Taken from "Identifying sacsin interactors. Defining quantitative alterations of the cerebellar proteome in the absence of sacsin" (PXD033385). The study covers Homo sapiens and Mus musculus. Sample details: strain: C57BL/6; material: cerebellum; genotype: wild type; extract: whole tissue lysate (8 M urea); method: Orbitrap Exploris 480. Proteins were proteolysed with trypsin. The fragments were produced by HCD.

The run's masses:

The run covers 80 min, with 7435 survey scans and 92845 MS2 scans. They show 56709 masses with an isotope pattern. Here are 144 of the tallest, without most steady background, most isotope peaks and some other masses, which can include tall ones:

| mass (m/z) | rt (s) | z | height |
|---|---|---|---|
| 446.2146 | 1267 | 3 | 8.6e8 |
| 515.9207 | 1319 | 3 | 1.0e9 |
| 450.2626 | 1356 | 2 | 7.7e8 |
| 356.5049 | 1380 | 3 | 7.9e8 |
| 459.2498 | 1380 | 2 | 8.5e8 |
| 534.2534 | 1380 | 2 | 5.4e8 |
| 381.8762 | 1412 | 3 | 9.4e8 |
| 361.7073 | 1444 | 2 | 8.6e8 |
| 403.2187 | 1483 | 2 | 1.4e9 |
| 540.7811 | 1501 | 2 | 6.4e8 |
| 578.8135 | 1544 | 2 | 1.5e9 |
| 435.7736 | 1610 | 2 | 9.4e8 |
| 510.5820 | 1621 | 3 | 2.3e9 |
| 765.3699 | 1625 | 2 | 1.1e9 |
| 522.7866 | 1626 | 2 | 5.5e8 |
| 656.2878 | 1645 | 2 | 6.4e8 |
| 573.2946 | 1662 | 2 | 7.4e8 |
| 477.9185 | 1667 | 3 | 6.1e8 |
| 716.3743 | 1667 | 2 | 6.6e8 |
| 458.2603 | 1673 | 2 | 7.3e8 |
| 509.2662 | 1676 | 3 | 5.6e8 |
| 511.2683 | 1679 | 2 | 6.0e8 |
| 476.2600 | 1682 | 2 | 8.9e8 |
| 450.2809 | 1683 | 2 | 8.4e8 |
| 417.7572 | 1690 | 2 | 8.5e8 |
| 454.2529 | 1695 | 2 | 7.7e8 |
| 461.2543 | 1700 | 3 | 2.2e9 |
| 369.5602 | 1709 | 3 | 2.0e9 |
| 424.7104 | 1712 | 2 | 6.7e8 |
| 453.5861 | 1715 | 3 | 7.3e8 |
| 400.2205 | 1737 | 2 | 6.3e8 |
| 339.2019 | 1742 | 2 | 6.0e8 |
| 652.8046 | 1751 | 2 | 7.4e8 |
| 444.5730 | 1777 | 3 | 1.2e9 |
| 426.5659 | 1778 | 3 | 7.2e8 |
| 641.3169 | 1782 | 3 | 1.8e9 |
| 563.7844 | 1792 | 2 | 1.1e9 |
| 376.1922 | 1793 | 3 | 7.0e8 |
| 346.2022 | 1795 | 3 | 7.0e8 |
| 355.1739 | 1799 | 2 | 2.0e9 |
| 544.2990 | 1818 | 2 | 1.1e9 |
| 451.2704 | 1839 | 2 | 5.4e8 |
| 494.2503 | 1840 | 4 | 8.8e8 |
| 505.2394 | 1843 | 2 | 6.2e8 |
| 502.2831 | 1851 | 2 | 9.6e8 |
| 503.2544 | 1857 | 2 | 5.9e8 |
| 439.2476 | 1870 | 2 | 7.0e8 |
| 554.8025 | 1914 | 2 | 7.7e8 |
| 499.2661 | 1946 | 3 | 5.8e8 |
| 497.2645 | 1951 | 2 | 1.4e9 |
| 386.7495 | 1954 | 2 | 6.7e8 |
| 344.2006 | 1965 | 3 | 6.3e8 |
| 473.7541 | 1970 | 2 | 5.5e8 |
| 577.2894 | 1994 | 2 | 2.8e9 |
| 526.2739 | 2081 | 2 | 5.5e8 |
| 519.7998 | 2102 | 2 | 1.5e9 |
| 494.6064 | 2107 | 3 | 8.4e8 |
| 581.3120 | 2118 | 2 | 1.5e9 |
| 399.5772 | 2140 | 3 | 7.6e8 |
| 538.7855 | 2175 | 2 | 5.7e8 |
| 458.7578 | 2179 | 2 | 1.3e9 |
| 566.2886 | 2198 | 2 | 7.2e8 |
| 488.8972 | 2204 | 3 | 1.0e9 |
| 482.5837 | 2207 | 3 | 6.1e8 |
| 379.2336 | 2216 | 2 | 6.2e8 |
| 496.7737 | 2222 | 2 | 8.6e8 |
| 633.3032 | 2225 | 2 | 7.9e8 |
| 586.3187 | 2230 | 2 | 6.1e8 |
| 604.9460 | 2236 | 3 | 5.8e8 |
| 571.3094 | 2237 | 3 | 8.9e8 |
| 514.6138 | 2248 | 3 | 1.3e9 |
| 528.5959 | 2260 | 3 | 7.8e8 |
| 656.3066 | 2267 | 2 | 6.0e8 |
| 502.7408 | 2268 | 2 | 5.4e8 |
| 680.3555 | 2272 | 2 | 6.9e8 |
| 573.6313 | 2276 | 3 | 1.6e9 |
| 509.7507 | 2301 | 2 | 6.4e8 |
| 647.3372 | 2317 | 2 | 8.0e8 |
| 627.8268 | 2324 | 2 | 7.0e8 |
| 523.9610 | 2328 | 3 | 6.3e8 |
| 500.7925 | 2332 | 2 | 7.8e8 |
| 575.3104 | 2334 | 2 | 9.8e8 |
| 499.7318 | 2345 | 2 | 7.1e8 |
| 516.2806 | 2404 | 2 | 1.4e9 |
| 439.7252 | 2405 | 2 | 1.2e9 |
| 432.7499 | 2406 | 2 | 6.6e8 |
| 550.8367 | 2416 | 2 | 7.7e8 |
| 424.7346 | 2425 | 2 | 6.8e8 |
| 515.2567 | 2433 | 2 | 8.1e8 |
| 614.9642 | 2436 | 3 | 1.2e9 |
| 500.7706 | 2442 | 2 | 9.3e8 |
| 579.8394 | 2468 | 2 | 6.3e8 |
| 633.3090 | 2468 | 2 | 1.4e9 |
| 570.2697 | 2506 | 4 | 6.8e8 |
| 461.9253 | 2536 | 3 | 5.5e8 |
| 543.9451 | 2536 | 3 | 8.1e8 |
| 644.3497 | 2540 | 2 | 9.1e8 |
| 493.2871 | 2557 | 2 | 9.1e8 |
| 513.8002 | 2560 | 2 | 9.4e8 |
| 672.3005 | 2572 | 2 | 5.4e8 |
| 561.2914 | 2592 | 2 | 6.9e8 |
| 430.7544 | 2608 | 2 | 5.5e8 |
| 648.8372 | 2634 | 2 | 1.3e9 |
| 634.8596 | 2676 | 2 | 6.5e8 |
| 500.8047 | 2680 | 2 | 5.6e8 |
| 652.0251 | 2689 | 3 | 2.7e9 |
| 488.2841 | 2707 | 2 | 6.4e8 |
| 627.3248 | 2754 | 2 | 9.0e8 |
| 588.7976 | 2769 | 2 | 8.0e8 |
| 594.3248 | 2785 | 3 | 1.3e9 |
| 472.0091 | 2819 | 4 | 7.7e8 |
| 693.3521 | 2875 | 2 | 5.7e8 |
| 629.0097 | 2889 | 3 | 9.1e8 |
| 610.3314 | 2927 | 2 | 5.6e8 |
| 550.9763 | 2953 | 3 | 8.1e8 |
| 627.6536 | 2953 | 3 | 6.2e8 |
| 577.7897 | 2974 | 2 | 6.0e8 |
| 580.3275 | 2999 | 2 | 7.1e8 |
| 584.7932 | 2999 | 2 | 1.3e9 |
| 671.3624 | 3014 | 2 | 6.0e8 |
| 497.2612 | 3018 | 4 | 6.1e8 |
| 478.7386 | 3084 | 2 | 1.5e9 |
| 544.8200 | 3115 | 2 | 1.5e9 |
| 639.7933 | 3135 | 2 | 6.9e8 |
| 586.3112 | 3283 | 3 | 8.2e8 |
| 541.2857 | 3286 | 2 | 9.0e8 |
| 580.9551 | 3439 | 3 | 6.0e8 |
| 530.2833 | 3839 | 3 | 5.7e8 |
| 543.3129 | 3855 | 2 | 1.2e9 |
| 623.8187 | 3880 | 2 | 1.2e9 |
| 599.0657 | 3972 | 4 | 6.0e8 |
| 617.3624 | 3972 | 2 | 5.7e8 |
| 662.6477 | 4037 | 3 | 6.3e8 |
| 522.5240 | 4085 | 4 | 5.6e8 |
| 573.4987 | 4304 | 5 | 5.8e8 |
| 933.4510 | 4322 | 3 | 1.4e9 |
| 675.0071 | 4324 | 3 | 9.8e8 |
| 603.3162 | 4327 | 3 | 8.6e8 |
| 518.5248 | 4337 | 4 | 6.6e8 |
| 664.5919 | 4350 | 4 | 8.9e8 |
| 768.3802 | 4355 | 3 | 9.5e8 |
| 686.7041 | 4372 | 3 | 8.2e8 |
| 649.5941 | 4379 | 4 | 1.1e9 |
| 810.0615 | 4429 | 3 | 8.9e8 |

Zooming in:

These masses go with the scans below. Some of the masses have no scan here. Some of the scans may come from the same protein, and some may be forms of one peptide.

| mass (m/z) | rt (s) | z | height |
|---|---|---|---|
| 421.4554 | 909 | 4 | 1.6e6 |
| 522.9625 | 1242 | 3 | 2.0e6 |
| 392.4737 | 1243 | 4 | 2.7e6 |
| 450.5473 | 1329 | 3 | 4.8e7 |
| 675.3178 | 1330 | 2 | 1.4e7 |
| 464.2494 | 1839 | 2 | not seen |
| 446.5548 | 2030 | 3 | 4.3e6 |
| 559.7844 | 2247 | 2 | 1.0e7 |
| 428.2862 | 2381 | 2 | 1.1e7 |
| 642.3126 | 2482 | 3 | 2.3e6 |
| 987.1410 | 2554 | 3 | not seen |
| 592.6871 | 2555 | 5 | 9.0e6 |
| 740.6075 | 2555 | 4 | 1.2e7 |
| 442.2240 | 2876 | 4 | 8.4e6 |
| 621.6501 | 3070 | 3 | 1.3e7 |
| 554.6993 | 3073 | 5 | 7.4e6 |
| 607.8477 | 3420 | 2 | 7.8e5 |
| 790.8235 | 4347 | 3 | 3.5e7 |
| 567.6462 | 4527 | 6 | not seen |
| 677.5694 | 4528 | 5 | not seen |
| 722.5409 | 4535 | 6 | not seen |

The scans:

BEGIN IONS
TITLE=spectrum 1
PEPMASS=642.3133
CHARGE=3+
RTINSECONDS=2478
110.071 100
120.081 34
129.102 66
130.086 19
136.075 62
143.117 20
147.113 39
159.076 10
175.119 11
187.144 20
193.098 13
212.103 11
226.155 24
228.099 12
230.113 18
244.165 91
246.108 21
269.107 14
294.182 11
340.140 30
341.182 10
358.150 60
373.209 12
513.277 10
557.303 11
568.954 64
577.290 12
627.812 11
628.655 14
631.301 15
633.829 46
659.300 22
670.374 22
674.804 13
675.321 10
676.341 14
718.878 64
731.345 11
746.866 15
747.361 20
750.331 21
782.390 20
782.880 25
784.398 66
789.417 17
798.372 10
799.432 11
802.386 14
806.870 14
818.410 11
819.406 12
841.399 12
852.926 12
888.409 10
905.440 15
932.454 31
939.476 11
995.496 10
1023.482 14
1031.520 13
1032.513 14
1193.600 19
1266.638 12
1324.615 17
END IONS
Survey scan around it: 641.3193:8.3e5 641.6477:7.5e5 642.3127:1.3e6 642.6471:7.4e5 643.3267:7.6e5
Possible peptides:
#1 GYHMGLPNPRPGMC[Carbamidomethyl]LPK: very likely
From: Semaphorin-7A (Sema7a, Q9QUR8)
What each peak is:
110.071  imm. H
244.165  y2
129.102  y1-H2O
784.398  y14++
568.954  y15+++
718.878  y13++
136.075  imm. Y
358.150  b3
633.829  y11++
147.113  y1
340.140  b3-H2O
226.155  y2-H2O
659.300  b6
130.086  y1-NH3
631.301  y5-NH3
802.386  y7
269.107  int. HM
193.098  a2
841.399  b15++
852.926  y15++
1266.638  y11
212.103  int. PN

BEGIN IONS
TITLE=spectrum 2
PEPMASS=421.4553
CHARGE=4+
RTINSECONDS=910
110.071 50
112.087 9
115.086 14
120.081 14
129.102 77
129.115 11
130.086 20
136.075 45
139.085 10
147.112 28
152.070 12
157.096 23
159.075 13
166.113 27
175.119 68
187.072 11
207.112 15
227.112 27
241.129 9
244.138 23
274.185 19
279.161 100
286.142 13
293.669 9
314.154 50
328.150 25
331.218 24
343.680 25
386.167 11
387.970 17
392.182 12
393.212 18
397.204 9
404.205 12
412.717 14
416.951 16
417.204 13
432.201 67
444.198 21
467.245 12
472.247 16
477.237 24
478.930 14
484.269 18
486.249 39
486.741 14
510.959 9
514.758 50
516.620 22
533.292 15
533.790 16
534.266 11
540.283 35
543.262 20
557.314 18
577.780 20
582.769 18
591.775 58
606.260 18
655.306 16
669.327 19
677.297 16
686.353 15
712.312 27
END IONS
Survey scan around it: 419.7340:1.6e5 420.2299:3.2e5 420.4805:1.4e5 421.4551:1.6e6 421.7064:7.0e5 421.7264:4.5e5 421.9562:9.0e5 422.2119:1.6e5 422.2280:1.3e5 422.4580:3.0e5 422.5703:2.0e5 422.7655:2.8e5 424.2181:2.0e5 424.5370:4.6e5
Possible peptides:
#1 SRMGPS[Dehydrated]GGEGVEPERR: very likely
From: LIM and SH3 domain protein 1 (Lasp1, Q61792)
What each peak is:
279.161  y4++
129.102  int. GV-CO
175.119  y1
432.201  b4
514.758  y9++
486.249  y8++
540.283  y4-NH3
712.312  b8
227.112  b2-NH3
166.113  y2++
328.150  b7++
343.680  y5++
477.237  y8-H2O++
331.218  y2
244.138  b2
157.096  int. GV
577.780  y11++
543.262  y10++
669.327  y5-NH3
557.314  y4
393.212  y6++
655.306  b7
416.951  prec-H2O++++
686.353  y5
412.717  y7-H2O++
159.075  int. GE-CO
417.204  prec-NH3++++
404.205  a4
534.266  y10-H2O++
129.115  imm. R
187.072  int. GE
112.087  imm. R-NH3

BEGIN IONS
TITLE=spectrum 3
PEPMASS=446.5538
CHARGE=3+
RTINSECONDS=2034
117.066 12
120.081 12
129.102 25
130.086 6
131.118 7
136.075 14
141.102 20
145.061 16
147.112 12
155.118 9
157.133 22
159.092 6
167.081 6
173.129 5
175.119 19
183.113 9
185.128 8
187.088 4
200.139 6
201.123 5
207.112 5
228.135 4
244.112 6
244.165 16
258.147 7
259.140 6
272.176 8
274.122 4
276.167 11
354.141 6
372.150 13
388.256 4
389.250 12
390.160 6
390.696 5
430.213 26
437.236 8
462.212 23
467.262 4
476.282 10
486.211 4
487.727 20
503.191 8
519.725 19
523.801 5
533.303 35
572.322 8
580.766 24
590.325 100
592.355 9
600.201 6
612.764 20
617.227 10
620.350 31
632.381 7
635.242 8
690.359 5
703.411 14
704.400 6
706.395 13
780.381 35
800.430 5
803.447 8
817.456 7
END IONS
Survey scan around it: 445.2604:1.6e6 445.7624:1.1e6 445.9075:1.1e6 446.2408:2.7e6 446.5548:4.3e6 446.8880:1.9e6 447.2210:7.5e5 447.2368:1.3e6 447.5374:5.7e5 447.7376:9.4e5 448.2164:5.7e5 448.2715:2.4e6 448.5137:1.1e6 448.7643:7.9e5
Possible peptides:
#1 SGSGTMNLGGSLTR: near certain
From: F-actin-capping protein subunit beta (Capzb, P47757)
What each peak is:
590.325  y6
533.303  y5
175.119  y1
145.061  b2
703.411  y7
372.150  b5-H2O
117.066  a2
389.250  y3
276.167  y2
476.282  y4
503.191  b6-H2O
635.242  b7
258.147  y5-H2O++
817.456  y8
259.140  y2-NH3
390.160  b5
800.430  y8-NH3
228.135  int. LGG

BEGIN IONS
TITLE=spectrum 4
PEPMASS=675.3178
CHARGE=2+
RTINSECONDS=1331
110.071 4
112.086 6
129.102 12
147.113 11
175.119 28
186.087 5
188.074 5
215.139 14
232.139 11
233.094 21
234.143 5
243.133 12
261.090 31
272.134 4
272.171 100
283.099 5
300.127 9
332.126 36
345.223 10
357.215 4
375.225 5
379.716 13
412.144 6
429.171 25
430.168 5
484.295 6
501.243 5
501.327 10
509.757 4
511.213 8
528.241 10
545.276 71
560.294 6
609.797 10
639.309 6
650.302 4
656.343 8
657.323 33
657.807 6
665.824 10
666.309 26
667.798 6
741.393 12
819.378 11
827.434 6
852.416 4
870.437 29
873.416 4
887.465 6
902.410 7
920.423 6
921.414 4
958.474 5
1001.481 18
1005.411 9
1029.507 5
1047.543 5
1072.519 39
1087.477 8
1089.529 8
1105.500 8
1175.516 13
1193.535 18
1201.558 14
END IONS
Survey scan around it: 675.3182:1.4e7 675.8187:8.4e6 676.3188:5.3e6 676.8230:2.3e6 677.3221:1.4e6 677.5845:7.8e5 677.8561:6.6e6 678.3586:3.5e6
Possible peptides:
#1 MEAMEQERIGR: near certain
From: Rabphilin-3A (Rph3a, P47708)
What each peak is:
545.276  y9++
1072.519  y9-NH3
332.126  b3
261.090  b2
870.437  y7-NH3
175.119  y1
666.309  prec-H2O++
233.094  a2
1001.481  y8-NH3
1201.558  y10-NH3
379.716  y6++
1175.516  b10
741.393  y6-NH3
232.139  y2
501.327  y4
345.223  y3
609.797  y10++
1005.411  b8
484.295  y4-NH3
887.465  y7
112.086  imm. R-NH3
501.243  y8-NH3++
509.757  y8++

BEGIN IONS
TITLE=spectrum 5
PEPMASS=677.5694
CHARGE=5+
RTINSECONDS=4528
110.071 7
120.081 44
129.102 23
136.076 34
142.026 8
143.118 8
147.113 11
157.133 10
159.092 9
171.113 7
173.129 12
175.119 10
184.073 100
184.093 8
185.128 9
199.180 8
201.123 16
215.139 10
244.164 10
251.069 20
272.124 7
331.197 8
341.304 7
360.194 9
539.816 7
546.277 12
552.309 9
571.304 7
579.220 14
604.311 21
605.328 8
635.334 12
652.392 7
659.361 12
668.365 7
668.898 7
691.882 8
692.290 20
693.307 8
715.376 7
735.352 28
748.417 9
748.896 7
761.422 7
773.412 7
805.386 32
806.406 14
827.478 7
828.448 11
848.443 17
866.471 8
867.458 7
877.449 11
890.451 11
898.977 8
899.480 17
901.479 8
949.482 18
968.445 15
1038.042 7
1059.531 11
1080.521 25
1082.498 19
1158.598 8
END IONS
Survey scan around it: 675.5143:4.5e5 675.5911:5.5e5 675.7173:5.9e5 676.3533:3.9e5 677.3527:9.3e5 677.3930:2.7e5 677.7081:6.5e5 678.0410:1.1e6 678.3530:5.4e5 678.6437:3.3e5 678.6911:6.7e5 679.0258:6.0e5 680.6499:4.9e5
Possible peptides:
#1 VGAGAPVYLAAVLEYLTAEILELAGNAARDN[Ammonia-loss]KK: long shot
#2 VGAGAPVYLAAVLEYLTAEILELAGN[Ammonia-loss]AARDNKK: long shot
The fragments leave the site open.
From: Histone H2A type 1-B (H2ac4, C0HKE1) (or a close relative), if the peptide is right
What each peak is for the first candidate:
136.076  imm. Y
129.102  a2
899.480  y8
848.443  y16++
635.334  y12++
147.113  y1
828.448  b9
890.451  y17-NH3++
360.194  int. PVY
552.309  b7
748.417  y14++
898.977  y17++
691.882  y13++
715.376  b8

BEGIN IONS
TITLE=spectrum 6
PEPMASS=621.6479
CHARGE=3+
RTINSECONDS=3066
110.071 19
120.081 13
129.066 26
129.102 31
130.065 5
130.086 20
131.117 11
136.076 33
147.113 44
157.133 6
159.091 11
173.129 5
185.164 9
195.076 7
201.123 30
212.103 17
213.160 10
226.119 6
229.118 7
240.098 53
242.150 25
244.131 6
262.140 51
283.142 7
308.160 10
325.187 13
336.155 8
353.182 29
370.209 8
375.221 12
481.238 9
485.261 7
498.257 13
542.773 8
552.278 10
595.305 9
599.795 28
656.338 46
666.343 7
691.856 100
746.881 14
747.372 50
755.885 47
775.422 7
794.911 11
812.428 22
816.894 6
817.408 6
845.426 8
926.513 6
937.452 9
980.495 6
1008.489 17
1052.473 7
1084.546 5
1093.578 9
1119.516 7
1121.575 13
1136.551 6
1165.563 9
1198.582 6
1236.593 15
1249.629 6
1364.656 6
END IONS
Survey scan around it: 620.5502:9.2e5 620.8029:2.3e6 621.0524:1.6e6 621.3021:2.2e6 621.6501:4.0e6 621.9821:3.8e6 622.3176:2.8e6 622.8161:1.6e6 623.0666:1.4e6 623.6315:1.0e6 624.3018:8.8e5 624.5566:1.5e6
Possible peptides:
#1 AQSPPAINASYGPFSVEK: very likely
From: Transmembrane protein 132B (Tmem132b, F7BAB2)
What each peak is:
691.856  y13++
656.338  y12++
147.113  y1
136.076  imm. Y
129.102  y1-H2O
353.182  int. SPPA
599.795  y11++
130.086  y1-NH3
1236.593  b13-H2O
498.257  y9-H2O++
120.081  imm. F
375.221  y3
552.278  b6
481.238  b5
370.209  int. AINA
542.773  y10++
1198.582  y11
1084.546  y10

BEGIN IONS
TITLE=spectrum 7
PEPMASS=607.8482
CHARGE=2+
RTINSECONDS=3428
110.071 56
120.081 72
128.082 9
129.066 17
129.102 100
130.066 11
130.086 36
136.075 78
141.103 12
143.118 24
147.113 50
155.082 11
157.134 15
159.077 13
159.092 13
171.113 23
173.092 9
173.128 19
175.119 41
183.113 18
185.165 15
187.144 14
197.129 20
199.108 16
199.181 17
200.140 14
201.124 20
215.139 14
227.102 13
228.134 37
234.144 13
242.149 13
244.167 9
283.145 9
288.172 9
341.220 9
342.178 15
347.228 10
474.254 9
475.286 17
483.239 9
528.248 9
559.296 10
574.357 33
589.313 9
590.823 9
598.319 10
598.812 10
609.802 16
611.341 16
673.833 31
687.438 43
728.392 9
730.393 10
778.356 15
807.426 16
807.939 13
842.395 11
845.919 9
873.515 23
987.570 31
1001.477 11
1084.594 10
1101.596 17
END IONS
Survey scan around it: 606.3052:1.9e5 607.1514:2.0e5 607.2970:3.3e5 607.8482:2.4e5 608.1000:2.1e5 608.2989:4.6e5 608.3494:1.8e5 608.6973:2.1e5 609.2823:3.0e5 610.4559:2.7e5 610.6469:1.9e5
Possible peptides:
#1 INNWIVQLSK: near certain
From: Upstream stimulatory factor 2 (Usf2, Q64705) (or a close relative)
What each peak is:
129.102  y1-H2O
147.113  y1
687.438  y6
228.134  b2
130.086  y1-NH3
574.357  y5
987.570  y8
873.515  y7
1101.596  y9
475.286  y4
342.178  b3
200.140  a2
234.144  y2
159.092  imm. W
347.228  y3
341.220  int. IVQ
528.248  b4

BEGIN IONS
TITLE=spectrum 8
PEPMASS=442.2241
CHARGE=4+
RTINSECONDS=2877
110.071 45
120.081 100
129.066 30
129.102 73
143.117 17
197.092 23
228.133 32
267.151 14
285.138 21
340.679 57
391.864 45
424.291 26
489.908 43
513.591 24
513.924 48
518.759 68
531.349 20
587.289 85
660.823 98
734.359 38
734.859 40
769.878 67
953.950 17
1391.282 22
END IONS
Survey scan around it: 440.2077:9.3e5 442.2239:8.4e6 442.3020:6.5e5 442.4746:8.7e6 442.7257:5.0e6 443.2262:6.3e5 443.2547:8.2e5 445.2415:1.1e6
Possible peptides:
#1 AGVAFFHLQDYDRAR: near certain
From: Tetratricopeptide repeat protein 9C (Ttc9c, Q810A3)
What each peak is:
120.081  imm. F
660.823  y10++
587.289  y9++
518.759  y8++
769.878  y12++
340.679  y5++
391.864  y9+++
110.071  imm. H
489.908  y11+++
734.859  y11++ iso1
734.359  y11++
228.133  b3
129.066  b2
513.591  y12+++

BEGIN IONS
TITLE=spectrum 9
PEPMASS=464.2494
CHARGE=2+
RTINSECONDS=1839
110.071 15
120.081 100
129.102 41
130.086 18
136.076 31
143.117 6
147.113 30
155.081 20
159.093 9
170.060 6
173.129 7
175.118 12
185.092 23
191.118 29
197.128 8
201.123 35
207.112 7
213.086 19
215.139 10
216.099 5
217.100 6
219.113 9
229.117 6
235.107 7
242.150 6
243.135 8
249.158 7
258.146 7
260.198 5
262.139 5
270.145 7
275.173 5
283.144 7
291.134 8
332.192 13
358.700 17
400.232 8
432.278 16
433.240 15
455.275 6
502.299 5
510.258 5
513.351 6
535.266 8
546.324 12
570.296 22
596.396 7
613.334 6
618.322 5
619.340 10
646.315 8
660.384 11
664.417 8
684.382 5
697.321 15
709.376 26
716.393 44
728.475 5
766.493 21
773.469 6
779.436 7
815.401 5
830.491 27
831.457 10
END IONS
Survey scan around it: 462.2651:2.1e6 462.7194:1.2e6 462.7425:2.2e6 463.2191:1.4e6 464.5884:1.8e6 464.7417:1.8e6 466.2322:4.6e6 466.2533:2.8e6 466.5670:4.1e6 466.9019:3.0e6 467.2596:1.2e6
Possible peptides:
#1 AFYITGGAK: near certain
From: Arylsulfatase G (Arsg, Q3TYD4)
What each peak is:
120.081  imm. F
129.102  y1-H2O
201.123  y2-NH3
136.076  imm. Y
147.113  y1
191.118  a2
130.086  y1-NH3
433.240  y5
332.192  y4
546.324  y6
219.113  b2
258.146  y3-NH3
216.099  int. TGG
275.173  y3

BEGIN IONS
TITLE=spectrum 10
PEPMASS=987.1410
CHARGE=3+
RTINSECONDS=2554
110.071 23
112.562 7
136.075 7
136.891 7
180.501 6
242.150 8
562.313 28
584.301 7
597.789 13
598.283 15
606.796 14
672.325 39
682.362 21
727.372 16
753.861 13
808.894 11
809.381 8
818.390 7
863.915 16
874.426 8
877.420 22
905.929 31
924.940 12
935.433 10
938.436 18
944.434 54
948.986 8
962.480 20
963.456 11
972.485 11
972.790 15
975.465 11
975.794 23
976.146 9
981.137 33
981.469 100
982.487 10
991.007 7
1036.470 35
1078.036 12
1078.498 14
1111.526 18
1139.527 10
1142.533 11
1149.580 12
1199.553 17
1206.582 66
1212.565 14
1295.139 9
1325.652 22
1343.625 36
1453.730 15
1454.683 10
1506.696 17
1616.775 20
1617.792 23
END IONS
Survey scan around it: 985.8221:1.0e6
Possible peptides:
#1 NTRNPVWNETLQYHGITEEDMQRK: near certain
From: Rabphilin-3A (Rph3a, P47708)
What each peak is:
981.469  prec-NH3+++
1206.582  y10
672.325  y11++
1343.625  y11
1036.470  y8
981.137  prec-H2O+++
905.929  b15++
562.313  y4
1617.792  b13 iso1
110.071  imm. H
877.420  b14++
1325.652  b11
682.362  b6
962.480  b16++
1616.775  b13
1111.526  b9
1199.553  b20++
1506.696  y12
727.372  b12++
1453.730  b12
598.283  b10-NH3++
606.796  b10++
1212.565  b10
597.789  b10-H2O++
753.861  y12++
924.940  y15++
808.894  b13++
982.487  b8
1139.527  y18++
935.433  y7
242.150  int. LQ
874.426  y14++
809.381  y13-NH3++
136.075  imm. Y

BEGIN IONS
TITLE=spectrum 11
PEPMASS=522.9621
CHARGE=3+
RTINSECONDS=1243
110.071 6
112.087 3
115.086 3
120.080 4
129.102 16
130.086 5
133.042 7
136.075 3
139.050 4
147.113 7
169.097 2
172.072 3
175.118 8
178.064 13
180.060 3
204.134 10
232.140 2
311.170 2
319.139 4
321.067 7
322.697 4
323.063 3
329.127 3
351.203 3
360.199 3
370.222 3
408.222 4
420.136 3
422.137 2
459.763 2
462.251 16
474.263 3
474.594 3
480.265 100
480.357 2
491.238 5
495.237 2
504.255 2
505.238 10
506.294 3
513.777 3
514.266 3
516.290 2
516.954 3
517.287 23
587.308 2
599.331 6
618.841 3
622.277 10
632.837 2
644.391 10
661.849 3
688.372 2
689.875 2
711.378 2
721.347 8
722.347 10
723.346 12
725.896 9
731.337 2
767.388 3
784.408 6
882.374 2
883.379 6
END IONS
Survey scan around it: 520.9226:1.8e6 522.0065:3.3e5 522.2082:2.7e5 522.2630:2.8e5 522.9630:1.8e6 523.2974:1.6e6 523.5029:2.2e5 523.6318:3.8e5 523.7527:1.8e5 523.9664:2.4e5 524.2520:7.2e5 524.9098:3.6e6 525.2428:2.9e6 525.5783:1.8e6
Possible peptides:
#1 VNRWGPGRPPFRK: near certain
From: Syntaxin-binding protein 5-like (Stxbp5l, Q5DQR4)
What each peak is:
517.287  prec-NH3+++
462.251  b8++
129.102  y1-H2O
644.391  y5
725.896  y12-NH3++
147.113  y1
599.331  y10++
130.086  y1-NH3
120.080  imm. F
322.697  y5++
767.388  b7
506.294  y9++
516.954  prec-H2O+++
112.087  imm. R-NH3
370.222  b3
632.837  b11++

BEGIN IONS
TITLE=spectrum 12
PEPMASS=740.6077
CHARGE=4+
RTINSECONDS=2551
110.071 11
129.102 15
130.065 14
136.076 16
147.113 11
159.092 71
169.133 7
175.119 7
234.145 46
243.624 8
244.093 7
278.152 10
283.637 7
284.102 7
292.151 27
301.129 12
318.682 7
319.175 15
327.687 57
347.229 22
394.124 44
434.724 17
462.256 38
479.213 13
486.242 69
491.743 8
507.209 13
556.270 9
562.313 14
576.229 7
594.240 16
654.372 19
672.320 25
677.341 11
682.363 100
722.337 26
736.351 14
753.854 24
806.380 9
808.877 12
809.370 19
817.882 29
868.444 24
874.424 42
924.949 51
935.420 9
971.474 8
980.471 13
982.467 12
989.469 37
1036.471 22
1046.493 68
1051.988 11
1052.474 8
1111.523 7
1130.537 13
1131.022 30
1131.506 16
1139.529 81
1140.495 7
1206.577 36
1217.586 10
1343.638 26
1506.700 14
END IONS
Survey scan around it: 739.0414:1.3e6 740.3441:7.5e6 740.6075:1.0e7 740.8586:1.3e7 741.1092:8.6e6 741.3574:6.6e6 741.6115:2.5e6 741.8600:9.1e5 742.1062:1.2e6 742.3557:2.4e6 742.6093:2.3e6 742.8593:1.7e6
The same neutral mass as scan 10, in a different charge state and at about the same time. Shared peaks include scan 10's y10, y11, y11++, y12, y12++, y14++, y15++ and y18++.
Possible peptides:
#1 NTRNPVWNETLQYHGITEEDMQRK: near certain
From: Rabphilin-3A (Rph3a, P47708)
What each peak is:
682.363  b6
1139.529  y18++
159.092  imm. W
486.242  b4
1046.493  y17++
924.949  y15++
874.424  y14++
989.469  y16++
1206.577  y10
1131.022  y18-NH3++
817.882  y13++
292.151  b5++
1343.638  y11
672.320  y11++
868.444  b7
753.854  y12++
1036.471  y8
654.372  a6
809.370  y13-NH3++
434.724  b7++
136.076  imm. Y
129.102  y1-H2O
736.351  prec-NH3++++
562.313  y4
1506.700  y12
980.471  y16-H2O++
301.129  int. WN
808.877  y13-H2O++
147.113  y1
677.341  y5
110.071  imm. H
935.420  y7
806.380  y6
556.270  b9++
243.624  b4++
491.743  b8++
1111.523  b9
244.093  int. NE
283.637  b5-NH3++

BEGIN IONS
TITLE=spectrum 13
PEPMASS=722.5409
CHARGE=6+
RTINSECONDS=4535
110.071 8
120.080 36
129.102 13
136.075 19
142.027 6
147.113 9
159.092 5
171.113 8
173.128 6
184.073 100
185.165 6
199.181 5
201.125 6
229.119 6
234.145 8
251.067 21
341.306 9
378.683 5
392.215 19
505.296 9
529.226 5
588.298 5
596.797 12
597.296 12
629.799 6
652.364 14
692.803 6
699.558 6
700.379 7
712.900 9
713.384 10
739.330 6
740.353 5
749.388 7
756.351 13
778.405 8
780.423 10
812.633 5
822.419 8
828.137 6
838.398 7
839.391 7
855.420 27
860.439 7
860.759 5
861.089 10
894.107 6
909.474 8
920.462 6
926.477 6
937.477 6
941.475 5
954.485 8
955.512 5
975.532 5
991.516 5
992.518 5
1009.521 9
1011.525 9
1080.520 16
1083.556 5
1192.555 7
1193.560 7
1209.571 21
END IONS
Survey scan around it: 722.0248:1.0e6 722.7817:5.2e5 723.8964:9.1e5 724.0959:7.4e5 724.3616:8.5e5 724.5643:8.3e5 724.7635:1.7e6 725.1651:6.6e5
Possible peptides: no confident match
A peptide near this m/z would explain some peaks: LGEDNINVVEGNEQFISASK, charge 3, m/z 721.69; its peaks: y1 147.113, b2 171.113, y2 234.145, y4 392.215, y5 505.296, b5 529.226, y6 652.364, b7 756.351, y7 780.423, b8 855.420, b9 954.485, y11 1209.571

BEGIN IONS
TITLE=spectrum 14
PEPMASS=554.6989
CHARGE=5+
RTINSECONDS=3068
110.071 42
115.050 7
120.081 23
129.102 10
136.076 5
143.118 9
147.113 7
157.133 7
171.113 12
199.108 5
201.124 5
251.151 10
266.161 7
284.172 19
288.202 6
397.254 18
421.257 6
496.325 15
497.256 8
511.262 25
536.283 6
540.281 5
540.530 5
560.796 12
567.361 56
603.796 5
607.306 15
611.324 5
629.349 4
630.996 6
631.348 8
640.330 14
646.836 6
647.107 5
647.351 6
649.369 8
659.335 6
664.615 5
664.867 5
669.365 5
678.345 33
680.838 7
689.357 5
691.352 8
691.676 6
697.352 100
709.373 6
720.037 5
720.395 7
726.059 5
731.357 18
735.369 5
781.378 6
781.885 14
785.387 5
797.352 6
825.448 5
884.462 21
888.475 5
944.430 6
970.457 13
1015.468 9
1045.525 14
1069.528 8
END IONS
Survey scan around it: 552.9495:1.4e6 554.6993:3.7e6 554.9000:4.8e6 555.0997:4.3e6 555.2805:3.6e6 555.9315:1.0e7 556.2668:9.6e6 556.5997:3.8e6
Possible peptides:
#1 GGAADRSGLVHVGDELREVNGIAVLHK: near certain
From: MAGUK p55 subfamily member 3 (Mpp3, O88910)
What each peak is:
697.352  b21+++
567.361  y5
110.071  imm. H
678.345  b20+++
511.262  b11++
884.462  b10
284.172  y2
397.254  y3
496.325  y4
607.306  b18+++
1045.525  b21++
640.330  b19+++
560.796  b12++
171.113  int. GL
129.102  y1-H2O
251.151  int. LH
143.118  int. GL-CO
266.161  y2-H2O
147.113  y1
115.050  b2
421.257  int. AVLH
785.387  b9
825.448  y15++
629.349  y17+++

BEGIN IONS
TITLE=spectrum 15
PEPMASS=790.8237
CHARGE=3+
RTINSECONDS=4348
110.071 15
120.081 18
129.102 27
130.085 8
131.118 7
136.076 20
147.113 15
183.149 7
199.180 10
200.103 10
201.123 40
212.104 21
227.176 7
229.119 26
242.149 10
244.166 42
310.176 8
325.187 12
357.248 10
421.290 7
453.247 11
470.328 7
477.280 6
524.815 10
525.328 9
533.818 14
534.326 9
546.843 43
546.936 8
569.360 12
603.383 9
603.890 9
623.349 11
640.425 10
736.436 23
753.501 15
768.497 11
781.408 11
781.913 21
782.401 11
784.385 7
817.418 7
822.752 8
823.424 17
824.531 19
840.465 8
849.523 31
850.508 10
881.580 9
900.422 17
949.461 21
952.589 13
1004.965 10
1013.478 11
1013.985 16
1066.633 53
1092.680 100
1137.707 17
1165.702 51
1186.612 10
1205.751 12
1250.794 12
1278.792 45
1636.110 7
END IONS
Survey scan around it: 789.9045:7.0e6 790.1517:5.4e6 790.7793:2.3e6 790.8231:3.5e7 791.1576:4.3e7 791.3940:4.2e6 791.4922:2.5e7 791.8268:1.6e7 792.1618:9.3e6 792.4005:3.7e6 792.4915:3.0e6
Possible peptides:
#1 LLGRVTIAQGGVLPNIQAVLLPK: near certain
From: Histone H2A type 1-B (H2ac4, C0HKE1) (or a close relative)
What each peak is:
1092.680  y10
1066.633  b11
1165.702  b12
1278.792  b13
546.843  y10++
244.166  y2
201.123  int. VT
129.102  y1-H2O
736.436  b15-H2O++
212.104  int. PN
824.531  b8
1137.707  a12
753.501  b7
147.113  y1
533.818  b11++
952.589  b9
1205.751  y11
1250.794  a13
325.187  int. LPN
623.349  int. PNIQAV
453.247  int. PNIQ
768.497  y7
199.180  a2
357.248  y3
242.149  int. IQ
200.103  int. AQ
524.815  b11-H2O++
640.425  b6
603.890  y11++ iso1
603.383  y11++
881.580  y8
130.085  y1-NH3
227.176  b2
470.328  y4

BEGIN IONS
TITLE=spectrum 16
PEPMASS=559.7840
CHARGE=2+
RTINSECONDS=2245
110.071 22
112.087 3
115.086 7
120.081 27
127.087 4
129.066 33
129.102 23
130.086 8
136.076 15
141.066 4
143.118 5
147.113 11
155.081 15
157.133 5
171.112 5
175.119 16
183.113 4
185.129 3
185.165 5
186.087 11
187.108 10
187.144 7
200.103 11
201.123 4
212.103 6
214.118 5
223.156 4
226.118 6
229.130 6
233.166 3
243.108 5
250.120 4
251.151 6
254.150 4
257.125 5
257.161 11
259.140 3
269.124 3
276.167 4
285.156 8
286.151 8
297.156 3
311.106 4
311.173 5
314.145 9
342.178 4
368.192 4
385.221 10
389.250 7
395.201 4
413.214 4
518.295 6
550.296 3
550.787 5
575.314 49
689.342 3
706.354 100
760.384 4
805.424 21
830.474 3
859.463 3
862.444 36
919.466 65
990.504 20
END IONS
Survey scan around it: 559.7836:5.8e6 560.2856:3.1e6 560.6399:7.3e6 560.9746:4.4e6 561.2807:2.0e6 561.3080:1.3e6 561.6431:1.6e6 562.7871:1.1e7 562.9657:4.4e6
Possible peptides:
#1 GAAGGVMGELTR: near certain
From: Syntaxin-binding protein 5-like (Stxbp5l, Q5DQR4)
What each peak is:
706.354  y6
919.466  y9
575.314  y5
862.444  y8
129.066  b2
805.424  y7
990.504  y10
175.119  y1
200.103  b3
186.087  int. AGG
385.221  a6
314.145  b5
285.156  int. AGGV
286.151  a5
389.250  y3
518.295  y4
229.130  a4
214.118  int. GGV
257.125  b4
413.214  b6
276.167  y2
395.201  b6-H2O
259.140  y2-NH3
112.087  imm. R-NH3

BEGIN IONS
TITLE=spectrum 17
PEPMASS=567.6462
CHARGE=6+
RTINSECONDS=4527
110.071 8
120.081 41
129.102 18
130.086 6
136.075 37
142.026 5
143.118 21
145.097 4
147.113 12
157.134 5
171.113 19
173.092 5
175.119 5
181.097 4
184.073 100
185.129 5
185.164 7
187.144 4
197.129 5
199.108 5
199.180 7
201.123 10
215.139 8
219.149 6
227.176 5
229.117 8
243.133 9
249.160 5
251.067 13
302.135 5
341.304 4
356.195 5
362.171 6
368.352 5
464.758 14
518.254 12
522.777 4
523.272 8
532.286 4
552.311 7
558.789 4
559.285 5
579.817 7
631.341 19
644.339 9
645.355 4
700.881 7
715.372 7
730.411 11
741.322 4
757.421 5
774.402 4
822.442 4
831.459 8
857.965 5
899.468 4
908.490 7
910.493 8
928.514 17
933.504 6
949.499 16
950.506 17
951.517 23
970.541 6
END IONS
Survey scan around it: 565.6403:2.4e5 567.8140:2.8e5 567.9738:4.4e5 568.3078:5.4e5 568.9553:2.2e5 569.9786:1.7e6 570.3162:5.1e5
Possible peptides:
#1 VGAGAPVYLAAVLEYLTAEILELAGNAARDNKK: toss-up
From: Histone H2A type 1-B (H2ac4, C0HKE1) (or a close relative), if the peptide is right
What each peak is:
136.075  imm. Y
129.102  a2
950.506  y26+++
147.113  y1
715.372  b8
552.311  b7
130.086  y1-NH3
970.541  b11
356.195  b5
899.468  y8-NH3
522.777  y10++

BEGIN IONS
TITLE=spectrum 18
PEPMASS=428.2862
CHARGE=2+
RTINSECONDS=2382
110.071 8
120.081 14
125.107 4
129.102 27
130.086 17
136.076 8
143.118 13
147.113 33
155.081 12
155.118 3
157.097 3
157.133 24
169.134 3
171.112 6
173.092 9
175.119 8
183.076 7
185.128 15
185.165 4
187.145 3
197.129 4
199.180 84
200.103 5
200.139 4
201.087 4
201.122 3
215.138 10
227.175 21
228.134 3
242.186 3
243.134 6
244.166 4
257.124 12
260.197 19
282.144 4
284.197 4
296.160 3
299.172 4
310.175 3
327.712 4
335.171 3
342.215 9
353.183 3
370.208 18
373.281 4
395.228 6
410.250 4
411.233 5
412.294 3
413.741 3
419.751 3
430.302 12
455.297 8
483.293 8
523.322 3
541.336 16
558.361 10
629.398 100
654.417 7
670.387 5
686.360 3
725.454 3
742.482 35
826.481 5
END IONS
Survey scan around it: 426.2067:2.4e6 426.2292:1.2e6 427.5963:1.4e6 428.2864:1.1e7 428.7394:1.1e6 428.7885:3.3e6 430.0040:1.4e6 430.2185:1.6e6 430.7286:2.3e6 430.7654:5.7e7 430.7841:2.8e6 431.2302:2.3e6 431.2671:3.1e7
Possible peptides:
#1 LLAQGLIK: very likely
From: Probable leucine--tRNA ligase, mitochondrial (Lars2, Q8VDC0) (or a close relative)
What each peak is:
629.398  y6
199.180  a2
742.482  y7
147.113  y1
129.102  y1-H2O
157.133  int. LA-CO
227.175  b2
260.197  y2
370.208  int. LAQG
130.086  y1-NH3
541.336  y5-NH3
185.128  int. LA
143.118  int. GL-CO
257.124  int. AQG
430.302  y4
558.361  y5
483.293  b5
455.297  a5
171.112  int. GL
200.103  int. AQ
373.281  y3
284.197  int. GLI
299.172  int. QGL
412.294  y4-H2O
242.186  y2-H2O
725.454  y7-NH3

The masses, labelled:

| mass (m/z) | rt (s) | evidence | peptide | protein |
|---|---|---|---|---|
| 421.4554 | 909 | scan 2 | SRMGPS[Dehydrated]GGEGVEPERR | Lasp1 |
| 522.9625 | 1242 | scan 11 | VNRWGPGRPPFRK | Stxbp5l |
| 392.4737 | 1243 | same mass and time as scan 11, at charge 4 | VNRWGPGRPPFRK | Stxbp5l |
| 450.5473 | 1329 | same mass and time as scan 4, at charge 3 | MEAMEQERIGR | Rph3a |
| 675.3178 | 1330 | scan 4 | MEAMEQERIGR | Rph3a |
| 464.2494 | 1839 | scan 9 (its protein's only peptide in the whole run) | AFYITGGAK | Arsg (rests on one peptide) |
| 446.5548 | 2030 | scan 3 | SGSGTMNLGGSLTR | Capzb |
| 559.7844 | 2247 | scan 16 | GAAGGVMGELTR | Stxbp5l |
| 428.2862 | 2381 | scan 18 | LLAQGLIK | Lars2 (or a close relative) |
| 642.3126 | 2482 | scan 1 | GYHMGLPNPRPGMC[Carbamidomethyl]LPK | Sema7a |
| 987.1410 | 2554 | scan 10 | NTRNPVWNETLQYHGITEEDMQRK | Rph3a |
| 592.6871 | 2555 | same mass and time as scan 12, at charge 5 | NTRNPVWNETLQYHGITEEDMQRK | Rph3a |
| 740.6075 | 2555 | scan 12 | NTRNPVWNETLQYHGITEEDMQRK | Rph3a |
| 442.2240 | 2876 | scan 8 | AGVAFFHLQDYDRAR | Ttc9c |
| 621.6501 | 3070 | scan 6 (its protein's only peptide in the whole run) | AQSPPAINASYGPFSVEK | Tmem132b (rests on one peptide) |
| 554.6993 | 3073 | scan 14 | GGAADRSGLVHVGDELREVNGIAVLHK | Mpp3 |
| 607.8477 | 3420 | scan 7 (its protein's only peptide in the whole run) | INNWIVQLSK | Usf2 (or a close relative) (rests on one peptide) |
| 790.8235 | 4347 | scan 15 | LLGRVTIAQGGVLPNIQAVLLPK | H2ac4 (or a close relative) |
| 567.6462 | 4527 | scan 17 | VGAGAPVYLAAVLEYLTAEILELAGNAARDNKK (uncertain) | H2ac4 (or a close relative), if the peptide is right |
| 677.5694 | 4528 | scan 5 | VGAGAPVYLAAVLEYLTAEILELAGNAARDN[Ammonia-loss]KK (only a guess) | H2ac4 (or a close relative), if the peptide is right |
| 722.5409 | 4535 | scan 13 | unlabelled | - |

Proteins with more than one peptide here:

- Scans 4, 10 and 12: 2 peptides of Rabphilin-3A (Rph3a, P47708). These scans cover residues 64-74 and 440-463 of its 681 residues.
- Scans 11 and 16: 2 peptides of Syntaxin-binding protein 5-like (Stxbp5l, Q5DQR4). These scans cover residues 777-789 and 1126-1137 of its 1185 residues.